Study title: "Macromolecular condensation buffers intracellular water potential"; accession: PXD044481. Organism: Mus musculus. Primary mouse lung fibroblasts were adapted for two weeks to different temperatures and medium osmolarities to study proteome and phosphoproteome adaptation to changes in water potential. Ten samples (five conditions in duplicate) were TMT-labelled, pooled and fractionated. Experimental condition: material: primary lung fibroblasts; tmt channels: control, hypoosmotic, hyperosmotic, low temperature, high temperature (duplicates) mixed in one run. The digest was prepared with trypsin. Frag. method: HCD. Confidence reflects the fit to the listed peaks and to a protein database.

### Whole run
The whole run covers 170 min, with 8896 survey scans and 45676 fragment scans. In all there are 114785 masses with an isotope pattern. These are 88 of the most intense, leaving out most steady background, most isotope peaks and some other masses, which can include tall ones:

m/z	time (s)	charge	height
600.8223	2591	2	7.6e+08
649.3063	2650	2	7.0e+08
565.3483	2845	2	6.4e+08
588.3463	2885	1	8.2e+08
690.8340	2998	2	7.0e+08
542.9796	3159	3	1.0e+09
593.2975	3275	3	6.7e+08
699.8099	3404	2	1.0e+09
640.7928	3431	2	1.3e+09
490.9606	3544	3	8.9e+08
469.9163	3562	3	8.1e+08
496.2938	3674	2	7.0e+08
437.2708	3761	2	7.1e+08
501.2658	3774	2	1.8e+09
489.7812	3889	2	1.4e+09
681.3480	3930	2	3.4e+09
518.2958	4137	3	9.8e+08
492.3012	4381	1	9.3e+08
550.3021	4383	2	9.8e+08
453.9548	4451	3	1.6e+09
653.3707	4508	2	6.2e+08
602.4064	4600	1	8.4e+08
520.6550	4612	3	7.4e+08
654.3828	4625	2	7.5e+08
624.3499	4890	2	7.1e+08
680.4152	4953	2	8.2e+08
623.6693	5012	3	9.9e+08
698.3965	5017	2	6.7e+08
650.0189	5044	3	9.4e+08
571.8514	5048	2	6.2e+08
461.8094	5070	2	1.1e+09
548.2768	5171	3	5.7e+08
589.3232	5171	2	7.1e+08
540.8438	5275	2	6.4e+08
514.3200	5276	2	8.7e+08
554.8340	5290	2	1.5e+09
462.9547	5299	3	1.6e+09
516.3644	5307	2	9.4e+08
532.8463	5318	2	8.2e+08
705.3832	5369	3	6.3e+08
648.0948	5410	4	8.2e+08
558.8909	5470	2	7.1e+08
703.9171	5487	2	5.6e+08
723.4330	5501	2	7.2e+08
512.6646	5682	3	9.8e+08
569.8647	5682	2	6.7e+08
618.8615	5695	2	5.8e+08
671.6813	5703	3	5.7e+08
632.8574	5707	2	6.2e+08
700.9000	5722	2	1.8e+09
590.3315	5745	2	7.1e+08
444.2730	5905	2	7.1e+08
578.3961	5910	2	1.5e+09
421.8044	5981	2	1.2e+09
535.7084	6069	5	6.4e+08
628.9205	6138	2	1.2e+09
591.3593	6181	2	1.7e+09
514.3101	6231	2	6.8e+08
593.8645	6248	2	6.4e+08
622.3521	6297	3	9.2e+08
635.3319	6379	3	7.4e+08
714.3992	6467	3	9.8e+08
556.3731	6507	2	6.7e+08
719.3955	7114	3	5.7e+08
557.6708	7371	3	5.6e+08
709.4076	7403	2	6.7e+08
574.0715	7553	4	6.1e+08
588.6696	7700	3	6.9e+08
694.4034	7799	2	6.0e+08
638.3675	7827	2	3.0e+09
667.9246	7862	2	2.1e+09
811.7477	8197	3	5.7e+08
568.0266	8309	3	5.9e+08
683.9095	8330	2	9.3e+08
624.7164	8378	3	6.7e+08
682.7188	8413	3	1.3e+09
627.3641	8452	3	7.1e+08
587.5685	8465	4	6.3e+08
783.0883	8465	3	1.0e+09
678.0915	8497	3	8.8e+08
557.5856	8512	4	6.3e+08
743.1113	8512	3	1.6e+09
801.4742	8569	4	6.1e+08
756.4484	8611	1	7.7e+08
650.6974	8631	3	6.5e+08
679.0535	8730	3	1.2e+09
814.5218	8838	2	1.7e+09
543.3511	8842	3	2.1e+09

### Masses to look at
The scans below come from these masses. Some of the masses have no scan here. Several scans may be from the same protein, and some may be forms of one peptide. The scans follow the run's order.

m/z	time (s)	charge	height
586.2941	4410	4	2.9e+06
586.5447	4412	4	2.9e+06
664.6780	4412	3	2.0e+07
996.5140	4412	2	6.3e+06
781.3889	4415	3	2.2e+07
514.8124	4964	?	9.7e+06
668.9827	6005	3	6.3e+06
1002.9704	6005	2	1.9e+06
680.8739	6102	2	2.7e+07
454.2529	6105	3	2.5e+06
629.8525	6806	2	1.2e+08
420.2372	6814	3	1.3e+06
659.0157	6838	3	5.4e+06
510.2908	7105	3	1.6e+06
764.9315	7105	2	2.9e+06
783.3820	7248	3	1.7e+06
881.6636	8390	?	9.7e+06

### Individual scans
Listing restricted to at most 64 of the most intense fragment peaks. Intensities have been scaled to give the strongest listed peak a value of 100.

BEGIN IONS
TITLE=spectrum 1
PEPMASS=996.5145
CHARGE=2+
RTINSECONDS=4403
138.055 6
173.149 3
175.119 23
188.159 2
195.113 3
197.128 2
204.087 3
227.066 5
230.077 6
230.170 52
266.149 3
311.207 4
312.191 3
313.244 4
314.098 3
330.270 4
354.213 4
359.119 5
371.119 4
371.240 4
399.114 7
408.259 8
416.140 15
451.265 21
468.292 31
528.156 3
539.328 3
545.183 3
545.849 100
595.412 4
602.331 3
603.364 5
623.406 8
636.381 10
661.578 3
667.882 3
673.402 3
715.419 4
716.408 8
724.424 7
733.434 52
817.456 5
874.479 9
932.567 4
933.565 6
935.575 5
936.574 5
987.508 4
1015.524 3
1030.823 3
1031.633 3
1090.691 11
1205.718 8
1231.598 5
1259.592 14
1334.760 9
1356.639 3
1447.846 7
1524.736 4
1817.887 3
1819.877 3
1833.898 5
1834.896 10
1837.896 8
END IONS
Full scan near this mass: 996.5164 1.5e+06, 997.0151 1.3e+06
Plausible peptides:
#1 [+42.0106]-SDNGELEDK[+229.1629]PPAPPVR | 0.99
Peak annotations: y(1) = 175.119 | int(PP) = 195.113 | int(PV) = 197.128 | b(2)-H2O = 227.066 | int(DN) = 230.077 | intact tag = 230.170 | int(PPA) = 266.149 | y(3)-NH3 = 354.213 | b(3) = 359.119 | y(3) = 371.240 | b(4)-NH3 = 399.114 | b(4) = 416.140 | y(4)-NH3 = 451.265 | y(4) = 468.292 | b(5)-NH3 = 528.156 | y(5) = 539.328 | b(5) = 545.183 | y(8)++ = 545.849 | int(EDK[+229.1629]) = 602.331 | y(9)++ = 603.364 | int(K[+229.1629]PPA) = 623.406 | y(6) = 636.381 | y(10)++ = 667.882 | y(11)-H2O++ = 715.419 | y(7)-NH3 = 716.408 | y(11)++ = 724.424 | y(7) = 733.434 | y(13)++ = 817.456 | y(14)++ = 874.479 | parent-H2O++ = 987.508 | y(8) = 1090.691 | y(9) = 1205.718 | a(9) = 1231.598 | b(9) = 1259.592 | y(10) = 1334.760 | b(10) = 1356.639 | y(11) = 1447.846 | b(12) = 1524.736

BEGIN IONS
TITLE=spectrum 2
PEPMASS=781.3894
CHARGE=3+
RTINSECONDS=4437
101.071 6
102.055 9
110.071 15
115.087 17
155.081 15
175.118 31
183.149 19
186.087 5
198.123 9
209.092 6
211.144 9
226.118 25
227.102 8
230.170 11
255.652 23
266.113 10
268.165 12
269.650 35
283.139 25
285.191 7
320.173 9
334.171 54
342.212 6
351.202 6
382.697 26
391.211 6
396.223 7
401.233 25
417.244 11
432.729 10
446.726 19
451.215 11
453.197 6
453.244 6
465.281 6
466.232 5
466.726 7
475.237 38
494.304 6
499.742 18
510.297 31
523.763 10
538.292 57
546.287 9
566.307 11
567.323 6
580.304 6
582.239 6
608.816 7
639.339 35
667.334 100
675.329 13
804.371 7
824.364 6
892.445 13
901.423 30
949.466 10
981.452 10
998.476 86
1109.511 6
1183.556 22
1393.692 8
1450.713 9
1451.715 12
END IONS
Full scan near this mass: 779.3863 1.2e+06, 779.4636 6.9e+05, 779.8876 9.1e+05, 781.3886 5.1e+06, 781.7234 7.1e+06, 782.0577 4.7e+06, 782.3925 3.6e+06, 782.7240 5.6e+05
Plausible peptides:
#1 [+229.1629]-GGGHEPQGPLGQPPEEELER | 0.99
Peak annotations: immonium Q = 101.071 | immonium E = 102.055 | immonium H = 110.071 | int(GP) = 155.081 | y(1) = 175.118 | int(PL-CO) = 183.149 | int(QG) = 186.087 | int(PQ-CO) = 198.123 | int(EP-H2O) = 209.092 | int(PL) = 211.144 | int(PQ) = 226.118 | int(EP) = 227.102 | intact tag = 230.170 | int(GPL) = 268.165 | b(4)++ = 269.650 | int(PQG) = 283.139 | b(5)++ = 334.171 | b(6)++ = 382.697 | int(QGPL) = 396.223 | b(3) = 401.233 | y(3) = 417.244 | b(7)++ = 446.726 | y(7)++ = 451.215 | int(PPEE) = 453.197 | b(8)-H2O++ = 466.232 | b(8)-NH3++ = 466.726 | b(8)++ = 475.237 | y(8)++ = 499.742 | a(4) = 510.297 | b(9)++ = 523.763 | b(4) = 538.292 | y(4) = 546.287 | b(10)++ = 580.304 | int(PPEEE) = 582.239 | b(11)++ = 608.816 | a(5) = 639.339 | b(5) = 667.334 | y(5) = 675.329 | y(6) = 804.371 | b(7) = 892.445 | y(7) = 901.423 | b(8) = 949.466 | y(8)-NH3 = 981.452 | y(8) = 998.476 | y(9)-NH3 = 1109.511 | y(10) = 1183.556 | y(12) = 1393.692 | y(13) = 1450.713 | y(13) isotope = 1451.715

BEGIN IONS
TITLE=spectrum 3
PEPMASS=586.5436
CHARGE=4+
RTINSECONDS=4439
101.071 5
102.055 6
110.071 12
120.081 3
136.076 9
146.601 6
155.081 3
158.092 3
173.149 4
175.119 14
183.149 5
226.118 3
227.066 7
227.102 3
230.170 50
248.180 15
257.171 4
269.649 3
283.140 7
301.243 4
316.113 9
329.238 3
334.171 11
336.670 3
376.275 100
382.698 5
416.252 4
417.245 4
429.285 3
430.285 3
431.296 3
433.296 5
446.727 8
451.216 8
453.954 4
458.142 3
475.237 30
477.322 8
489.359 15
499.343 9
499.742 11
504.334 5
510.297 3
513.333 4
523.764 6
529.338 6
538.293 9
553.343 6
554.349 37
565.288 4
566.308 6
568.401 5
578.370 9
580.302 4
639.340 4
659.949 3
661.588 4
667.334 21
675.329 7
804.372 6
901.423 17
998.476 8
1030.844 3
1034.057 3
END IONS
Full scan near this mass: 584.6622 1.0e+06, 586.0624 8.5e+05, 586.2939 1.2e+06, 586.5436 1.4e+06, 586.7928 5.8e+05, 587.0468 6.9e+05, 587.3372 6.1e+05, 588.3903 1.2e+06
Plausible peptides:
#1 [+229.1629]-GGGHEPQGPLGQPPEEELER isolated at M+1 | 0.98
Peak annotations: immonium Q = 101.071 | immonium E = 102.055 | immonium H = 110.071 | y(1)-NH3 = 158.092 | y(1) = 175.119 | intact tag = 230.170 | b(4)++ = 269.649 | int(PQG) = 283.140 | b(5)++ = 334.171 | b(6)++ = 382.698 | y(3) = 417.245 | b(7)++ = 446.727 | y(7)++ = 451.216 | b(8)++ = 475.237 | y(8)++ = 499.742 | a(4) = 510.297 | b(9)++ = 523.764 | b(4) = 538.293 | b(10)++ = 580.302 | a(5) = 639.340 | b(5) = 667.334 | y(5) = 675.329 | y(6) = 804.372 | y(7) = 901.423 | y(8) = 998.476

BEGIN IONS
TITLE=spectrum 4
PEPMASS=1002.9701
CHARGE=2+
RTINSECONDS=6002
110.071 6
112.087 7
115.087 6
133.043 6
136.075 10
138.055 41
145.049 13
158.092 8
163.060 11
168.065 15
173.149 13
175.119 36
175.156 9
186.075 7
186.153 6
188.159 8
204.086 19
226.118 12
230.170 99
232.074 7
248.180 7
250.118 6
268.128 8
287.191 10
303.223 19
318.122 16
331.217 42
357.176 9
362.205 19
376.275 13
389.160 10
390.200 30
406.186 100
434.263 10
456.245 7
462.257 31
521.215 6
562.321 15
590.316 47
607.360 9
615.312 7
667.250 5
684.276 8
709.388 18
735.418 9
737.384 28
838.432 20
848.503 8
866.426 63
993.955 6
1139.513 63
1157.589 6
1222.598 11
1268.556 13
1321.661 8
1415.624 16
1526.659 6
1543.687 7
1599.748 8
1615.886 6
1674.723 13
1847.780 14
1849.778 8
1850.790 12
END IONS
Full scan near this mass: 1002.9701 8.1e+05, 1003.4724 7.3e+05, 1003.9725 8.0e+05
Plausible peptides:
#1 [+229.1629]-TMQFEPSTAVYDAC[+57.0215]R | 0.99
Peak annotations: immonium R-NH3 = 112.087 | immonium C(cam) = 133.043 | immonium Y = 136.075 | y(1)-NH3 = 158.092 | y(1) = 175.119 | intact tag = 230.170 | int(AC[+57.0215]) = 232.074 | a(1) = 303.223 | y(2)-NH3 = 318.122 | b(1) = 331.217 | int(PSTA) = 357.176 | y(3)-NH3 = 389.160 | y(3) = 406.186 | a(2) = 434.263 | int(PSTAV) = 456.245 | b(2) = 462.257 | y(4) = 521.215 | a(3) = 562.321 | b(3) = 590.316 | y(5)-NH3 = 667.250 | y(5) = 684.276 | a(4) = 709.388 | b(4) = 737.384 | a(5) = 838.432 | b(5) = 866.426 | parent-H2O++ = 993.955 | y(10) = 1139.513 | b(9) = 1222.598 | y(11) = 1268.556 | b(10) = 1321.661 | y(12) = 1415.624 | y(13)-NH3 = 1526.659 | y(13) = 1543.687 | b(12) = 1599.748 | y(14) = 1674.723

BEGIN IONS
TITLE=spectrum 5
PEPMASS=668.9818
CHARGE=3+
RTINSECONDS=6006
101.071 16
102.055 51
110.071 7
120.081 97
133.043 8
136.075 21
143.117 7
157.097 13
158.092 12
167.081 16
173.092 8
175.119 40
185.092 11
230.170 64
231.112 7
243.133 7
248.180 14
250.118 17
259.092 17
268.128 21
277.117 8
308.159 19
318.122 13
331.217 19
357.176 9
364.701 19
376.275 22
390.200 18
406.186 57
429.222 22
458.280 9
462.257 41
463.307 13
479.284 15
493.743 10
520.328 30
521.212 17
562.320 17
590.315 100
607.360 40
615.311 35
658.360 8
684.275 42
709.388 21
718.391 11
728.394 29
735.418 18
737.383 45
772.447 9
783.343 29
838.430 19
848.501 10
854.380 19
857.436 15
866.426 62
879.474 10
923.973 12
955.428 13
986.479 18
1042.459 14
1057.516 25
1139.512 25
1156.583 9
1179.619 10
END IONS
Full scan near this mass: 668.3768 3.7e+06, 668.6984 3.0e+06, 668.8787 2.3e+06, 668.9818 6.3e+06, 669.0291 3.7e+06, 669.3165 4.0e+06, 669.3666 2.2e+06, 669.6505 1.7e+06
Same neutral mass as scan 4, in a different charge state and at about the same time. Shared peaks include that scan's b(3), b(4), b(5), y(1), y(3), y(4), y(5) and y(10).
Plausible peptides:
#1 [+229.1629]-TMQFEPSTAVYDAC[+57.0215]R | 0.99
Peak annotations: immonium Q = 101.071 | immonium E = 102.055 | immonium F = 120.081 | immonium C(cam) = 133.043 | immonium Y = 136.075 | int(PS-CO) = 157.097 | y(1)-NH3 = 158.092 | int(PS-H2O) = 167.081 | int(TA) = 173.092 | y(1) = 175.119 | int(PS) = 185.092 | intact tag = 230.170 | int(FE) = 277.117 | y(2)-NH3 = 318.122 | b(1) = 331.217 | int(PSTA) = 357.176 | y(3) = 406.186 | b(2) = 462.257 | y(4) = 521.212 | a(3) = 562.320 | b(3) = 590.315 | y(5) = 684.275 | a(4) = 709.388 | b(4) = 737.383 | y(6) = 783.343 | a(5) = 838.430 | y(7) = 854.380 | b(5) = 866.426 | y(8) = 955.428 | y(9) = 1042.459 | y(10) = 1139.512

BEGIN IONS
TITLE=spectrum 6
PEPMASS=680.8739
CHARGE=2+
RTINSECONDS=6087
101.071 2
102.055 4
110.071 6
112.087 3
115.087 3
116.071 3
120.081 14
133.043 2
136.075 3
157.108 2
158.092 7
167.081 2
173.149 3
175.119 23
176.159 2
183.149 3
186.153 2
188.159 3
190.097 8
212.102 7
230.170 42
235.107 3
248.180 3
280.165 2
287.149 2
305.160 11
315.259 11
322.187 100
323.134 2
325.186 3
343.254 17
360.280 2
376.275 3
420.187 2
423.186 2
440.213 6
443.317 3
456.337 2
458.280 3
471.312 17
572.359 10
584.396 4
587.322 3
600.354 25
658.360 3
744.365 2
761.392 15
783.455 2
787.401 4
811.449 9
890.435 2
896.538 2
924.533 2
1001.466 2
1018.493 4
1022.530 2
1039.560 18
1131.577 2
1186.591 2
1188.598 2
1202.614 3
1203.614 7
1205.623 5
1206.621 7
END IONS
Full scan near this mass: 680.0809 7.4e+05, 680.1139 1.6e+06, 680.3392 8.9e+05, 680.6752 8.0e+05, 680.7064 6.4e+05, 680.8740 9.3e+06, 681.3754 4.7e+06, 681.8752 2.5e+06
Plausible peptides:
#1 [+229.1629]-LQEPNLDFR | 0.99
Peak annotations: immonium Q = 101.071 | immonium E = 102.055 | immonium R-NH3 = 112.087 | immonium F = 120.081 | y(1)-H2O = 157.108 | y(1)-NH3 = 158.092 | y(1) = 175.119 | int(PN) = 212.102 | intact tag = 230.170 | y(2)-NH3 = 305.160 | a(1) = 315.259 | y(2) = 322.187 | int(PNL) = 325.186 | b(1) = 343.254 | y(3)-NH3 = 420.187 | int(PNLD) = 440.213 | a(2) = 443.317 | b(2) = 471.312 | a(3) = 572.359 | b(3) = 600.354 | y(6)-NH3 = 744.365 | y(6) = 761.392 | a(5) = 783.455 | b(5) = 811.449 | y(7) = 890.435 | a(6) = 896.538 | b(6) = 924.533 | y(8)-NH3 = 1001.466 | y(8) = 1018.493 | b(7)-NH3 = 1022.530 | b(7) = 1039.560

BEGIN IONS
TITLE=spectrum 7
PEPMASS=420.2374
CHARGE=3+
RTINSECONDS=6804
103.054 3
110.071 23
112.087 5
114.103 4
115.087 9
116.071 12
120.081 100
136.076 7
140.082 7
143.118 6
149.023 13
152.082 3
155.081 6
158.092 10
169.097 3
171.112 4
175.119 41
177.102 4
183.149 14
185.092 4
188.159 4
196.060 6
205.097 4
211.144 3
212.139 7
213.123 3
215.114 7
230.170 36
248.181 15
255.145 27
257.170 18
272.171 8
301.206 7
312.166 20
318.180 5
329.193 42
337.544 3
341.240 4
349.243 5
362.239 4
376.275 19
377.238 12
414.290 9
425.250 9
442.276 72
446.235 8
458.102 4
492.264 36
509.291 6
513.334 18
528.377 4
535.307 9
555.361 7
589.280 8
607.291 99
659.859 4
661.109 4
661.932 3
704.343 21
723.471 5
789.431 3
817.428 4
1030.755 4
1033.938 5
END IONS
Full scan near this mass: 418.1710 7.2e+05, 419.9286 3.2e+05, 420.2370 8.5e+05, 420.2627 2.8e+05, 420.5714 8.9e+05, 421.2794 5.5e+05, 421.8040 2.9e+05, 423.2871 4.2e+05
Plausible peptides:
#1 [+229.1629]-FDDPLLGPR | 0.99
Peak annotations: immonium R-NH3 = 112.087 | immonium F = 120.081 | int(LG-CO) = 143.118 | int(GP) = 155.081 | y(1)-NH3 = 158.092 | int(LG) = 171.112 | y(1) = 175.119 | int(PL-CO) = 183.149 | int(PL) = 211.144 | intact tag = 230.170 | y(2)-NH3 = 255.145 | y(2) = 272.171 | y(3)-NH3 = 312.166 | y(3) = 329.193 | a(1) = 349.243 | b(1) = 377.238 | y(4)-NH3 = 425.250 | y(4) = 442.276 | b(2) = 492.264 | y(5) = 555.361 | b(3)-H2O = 589.280 | b(3) = 607.291 | b(4) = 704.343 | a(5) = 789.431 | b(5) = 817.428

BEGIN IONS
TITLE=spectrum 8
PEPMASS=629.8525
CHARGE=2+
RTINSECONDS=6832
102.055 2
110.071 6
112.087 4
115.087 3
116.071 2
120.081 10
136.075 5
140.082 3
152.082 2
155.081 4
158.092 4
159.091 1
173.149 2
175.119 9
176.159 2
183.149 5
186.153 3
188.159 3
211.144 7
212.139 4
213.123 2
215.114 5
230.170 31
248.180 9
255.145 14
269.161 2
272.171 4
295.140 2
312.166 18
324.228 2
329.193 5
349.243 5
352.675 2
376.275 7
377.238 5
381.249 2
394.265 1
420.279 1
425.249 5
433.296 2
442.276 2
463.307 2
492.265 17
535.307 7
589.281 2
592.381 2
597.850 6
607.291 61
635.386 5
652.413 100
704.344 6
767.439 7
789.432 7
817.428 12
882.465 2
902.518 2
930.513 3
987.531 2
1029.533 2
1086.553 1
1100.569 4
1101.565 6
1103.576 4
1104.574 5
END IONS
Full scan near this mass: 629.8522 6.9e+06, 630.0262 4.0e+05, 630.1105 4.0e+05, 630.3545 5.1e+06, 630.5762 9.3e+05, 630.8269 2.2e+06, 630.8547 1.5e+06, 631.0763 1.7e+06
Same neutral mass as scan 7, at another charge and at about the same time. The peaks in common include scan 7's b(2), b(3), b(4), b(5), y(1), y(2), y(3) and y(4).
Plausible peptides:
#1 [+229.1629]-FDDPLLGPR | 0.99
Peak annotations: immonium R-NH3 = 112.087 | immonium F = 120.081 | int(GP) = 155.081 | y(1)-NH3 = 158.092 | y(1) = 175.119 | int(PL-CO) = 183.149 | int(PL) = 211.144 | intact tag = 230.170 | y(2)-NH3 = 255.145 | y(2) = 272.171 | y(3)-NH3 = 312.166 | int(PLL) = 324.228 | y(3) = 329.193 | a(1) = 349.243 | b(1) = 377.238 | int(PLLG) = 381.249 | y(4)-NH3 = 425.249 | y(4) = 442.276 | b(2) = 492.265 | b(3)-H2O = 589.281 | b(3) = 607.291 | y(6)-NH3 = 635.386 | y(6) = 652.413 | b(4) = 704.344 | y(7) = 767.439 | a(5) = 789.432 | b(5) = 817.428 | y(8) = 882.465 | a(6) = 902.518 | b(6) = 930.513 | b(7) = 987.531

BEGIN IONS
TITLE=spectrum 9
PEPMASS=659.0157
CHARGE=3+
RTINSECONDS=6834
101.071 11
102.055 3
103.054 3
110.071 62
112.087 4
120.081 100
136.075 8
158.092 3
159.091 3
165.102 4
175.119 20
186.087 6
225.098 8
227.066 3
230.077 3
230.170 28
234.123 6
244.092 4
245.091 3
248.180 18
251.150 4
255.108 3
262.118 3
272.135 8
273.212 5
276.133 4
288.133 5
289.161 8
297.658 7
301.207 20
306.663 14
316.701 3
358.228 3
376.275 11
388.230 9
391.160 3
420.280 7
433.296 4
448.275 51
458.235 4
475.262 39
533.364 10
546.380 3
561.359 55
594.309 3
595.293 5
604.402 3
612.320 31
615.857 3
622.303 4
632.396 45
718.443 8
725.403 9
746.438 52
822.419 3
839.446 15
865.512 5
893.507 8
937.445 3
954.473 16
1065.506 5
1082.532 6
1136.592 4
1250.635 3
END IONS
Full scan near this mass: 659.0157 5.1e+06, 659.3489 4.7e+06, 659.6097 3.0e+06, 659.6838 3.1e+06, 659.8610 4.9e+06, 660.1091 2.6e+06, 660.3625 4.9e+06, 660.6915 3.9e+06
Plausible peptides:
#1 [+229.1629]-AFIANFQDNLHSVNR | 0.99
Peak annotations: immonium Q = 101.071 | immonium H = 110.071 | immonium R-NH3 = 112.087 | immonium F = 120.081 | y(1)-NH3 = 158.092 | y(1) = 175.119 | int(AN) = 186.087 | int(HS) = 225.098 | int(DN) = 230.077 | intact tag = 230.170 | int(NF-CO) = 234.123 | int(QD) = 244.092 | int(LH) = 251.150 | int(NF) = 262.118 | y(2)-NH3 = 272.135 | a(1) = 273.212 | int(FQ) = 276.133 | y(2) = 289.161 | y(5)-H2O++ = 297.658 | b(1) = 301.207 | y(5)++ = 306.663 | y(3) = 388.230 | int(FQD) = 391.160 | a(2) = 420.280 | b(2) = 448.275 | y(4)-NH3 = 458.235 | y(4) = 475.262 | a(3) = 533.364 | b(3) = 561.359 | y(5)-H2O = 594.309 | y(5)-NH3 = 595.293 | a(4) = 604.402 | y(5) = 612.320 | b(4) = 632.396 | a(5) = 718.443 | y(6) = 725.403 | b(5) = 746.438 | y(7)-NH3 = 822.419 | y(7) = 839.446 | a(6) = 865.512 | b(6) = 893.507 | y(8)-NH3 = 937.445 | y(8) = 954.473 | y(9)-NH3 = 1065.506 | y(9) = 1082.532 | b(8) = 1136.592 | b(9) = 1250.635

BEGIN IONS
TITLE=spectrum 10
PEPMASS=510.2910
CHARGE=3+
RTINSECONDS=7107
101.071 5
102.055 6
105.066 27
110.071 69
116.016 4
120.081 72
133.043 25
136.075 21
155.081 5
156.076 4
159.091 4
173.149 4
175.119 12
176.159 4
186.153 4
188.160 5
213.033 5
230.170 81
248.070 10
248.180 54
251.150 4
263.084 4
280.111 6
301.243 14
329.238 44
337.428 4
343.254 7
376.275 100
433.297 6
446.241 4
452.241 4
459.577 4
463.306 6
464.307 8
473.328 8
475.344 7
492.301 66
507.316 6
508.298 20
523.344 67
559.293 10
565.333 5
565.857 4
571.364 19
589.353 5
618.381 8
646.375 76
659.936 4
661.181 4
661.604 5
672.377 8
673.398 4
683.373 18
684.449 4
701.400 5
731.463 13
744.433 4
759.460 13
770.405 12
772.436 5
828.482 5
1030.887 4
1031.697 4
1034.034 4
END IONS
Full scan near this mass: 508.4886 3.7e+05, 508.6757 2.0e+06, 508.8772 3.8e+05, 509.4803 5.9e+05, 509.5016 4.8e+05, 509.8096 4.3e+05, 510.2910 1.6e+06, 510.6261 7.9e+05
Plausible peptides:
#1 [+229.1629]-VYPGLSC[+57.0215]FK[+229.1629] | 0.99
Peak annotations: immonium F = 120.081 | immonium C(cam) = 133.043 | immonium Y = 136.075 | int(PG) = 155.081 | intact tag = 230.170 | int(SC[+57.0215]) = 248.070 | a(1) = 301.243 | b(1) = 329.238 | y(1) = 376.275 | a(2) = 464.307 | b(2) = 492.301 | y(2) = 523.344 | b(3) = 589.353 | a(4) = 618.381 | b(4) = 646.375 | y(3) = 683.373 | a(5) = 731.463 | b(5) = 759.460 | y(4) = 770.405 | b(6)-H2O = 828.482

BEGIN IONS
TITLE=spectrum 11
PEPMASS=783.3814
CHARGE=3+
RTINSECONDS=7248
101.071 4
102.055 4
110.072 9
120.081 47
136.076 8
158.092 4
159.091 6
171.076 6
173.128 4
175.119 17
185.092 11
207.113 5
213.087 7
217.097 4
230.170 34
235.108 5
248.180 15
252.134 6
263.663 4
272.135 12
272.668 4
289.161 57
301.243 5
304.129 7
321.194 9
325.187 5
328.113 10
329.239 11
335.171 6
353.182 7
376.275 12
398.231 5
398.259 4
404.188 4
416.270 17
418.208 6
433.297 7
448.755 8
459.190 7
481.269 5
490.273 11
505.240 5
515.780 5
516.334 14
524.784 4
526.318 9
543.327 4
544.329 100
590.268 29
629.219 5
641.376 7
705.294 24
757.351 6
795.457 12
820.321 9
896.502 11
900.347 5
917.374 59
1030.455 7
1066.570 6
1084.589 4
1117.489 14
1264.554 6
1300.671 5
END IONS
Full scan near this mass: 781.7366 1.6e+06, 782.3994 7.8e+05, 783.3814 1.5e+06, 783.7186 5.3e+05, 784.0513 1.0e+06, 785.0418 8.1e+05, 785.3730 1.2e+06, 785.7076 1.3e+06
Plausible peptides:
#1 [+229.1629]-VSQPPGTTSFSLPDDWDNR | 0.99
Peak annotations: immonium Q = 101.071 | immonium F = 120.081 | y(1)-NH3 = 158.092 | immonium W = 159.091 | y(1) = 175.119 | int(PD-CO) = 185.092 | int(SF-CO) = 207.113 | int(PD) = 213.087 | int(SF-H2O) = 217.097 | intact tag = 230.170 | int(SF) = 235.108 | int(PPG) = 252.134 | y(2)-NH3 = 272.135 | y(2) = 289.161 | a(1) = 301.243 | int(PDD) = 328.113 | b(1) = 329.239 | int(PPGT) = 353.182 | b(2)-H2O = 398.259 | y(3) = 404.188 | b(2) = 416.270 | y(7)++ = 459.190 | a(3) = 516.334 | b(3)-H2O = 526.318 | b(3) = 544.329 | y(4) = 590.268 | int(PDDWD) = 629.219 | b(4) = 641.376 | y(5) = 705.294 | b(6) = 795.457 | y(6) = 820.321 | b(7) = 896.502 | y(7)-NH3 = 900.347 | y(7) = 917.374 | y(8) = 1030.455 | b(9)-H2O = 1066.570 | b(9) = 1084.589 | y(9) = 1117.489 | y(10) = 1264.554 | b(11)-H2O = 1300.671

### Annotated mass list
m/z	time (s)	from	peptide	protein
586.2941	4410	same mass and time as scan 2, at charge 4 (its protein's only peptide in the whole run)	[+229.1629]-GGGHEPQGPLGQPPEEELER	Trip6 (rests on one peptide)
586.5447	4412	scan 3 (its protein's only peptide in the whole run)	[+229.1629]-GGGHEPQGPLGQPPEEELER isolated at M+1	Trip6 (rests on one peptide)
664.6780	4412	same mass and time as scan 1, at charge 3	[+42.0106]-SDNGELEDK[+229.1629]PPAPPVR	Pak2
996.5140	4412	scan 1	[+42.0106]-SDNGELEDK[+229.1629]PPAPPVR	Pak2
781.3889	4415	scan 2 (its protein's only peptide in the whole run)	[+229.1629]-GGGHEPQGPLGQPPEEELER	Trip6 (rests on one peptide)
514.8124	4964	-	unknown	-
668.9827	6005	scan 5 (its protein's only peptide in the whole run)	[+229.1629]-TMQFEPSTAVYDAC[+57.0215]R	Tln2 (rests on one peptide)
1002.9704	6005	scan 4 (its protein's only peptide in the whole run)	[+229.1629]-TMQFEPSTAVYDAC[+57.0215]R	Tln2 (rests on one peptide)
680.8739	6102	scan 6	[+229.1629]-LQEPNLDFR	Nup205
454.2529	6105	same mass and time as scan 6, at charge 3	[+229.1629]-LQEPNLDFR	Nup205
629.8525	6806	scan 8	[+229.1629]-FDDPLLGPR	Lars1
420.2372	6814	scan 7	[+229.1629]-FDDPLLGPR	Lars1
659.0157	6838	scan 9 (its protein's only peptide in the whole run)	[+229.1629]-AFIANFQDNLHSVNR	Med27 (rests on one peptide)
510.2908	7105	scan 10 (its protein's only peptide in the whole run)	[+229.1629]-VYPGLSC[+57.0215]FK[+229.1629]	Kat2a (or a close relative) (rests on one peptide)
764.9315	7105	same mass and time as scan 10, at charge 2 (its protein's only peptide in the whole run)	[+229.1629]-VYPGLSC[+57.0215]FK[+229.1629]	Kat2a (or a close relative) (rests on one peptide)
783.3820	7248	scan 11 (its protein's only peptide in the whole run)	[+229.1629]-VSQPPGTTSFSLPDDWDNR	Kdm5b (rests on one peptide)
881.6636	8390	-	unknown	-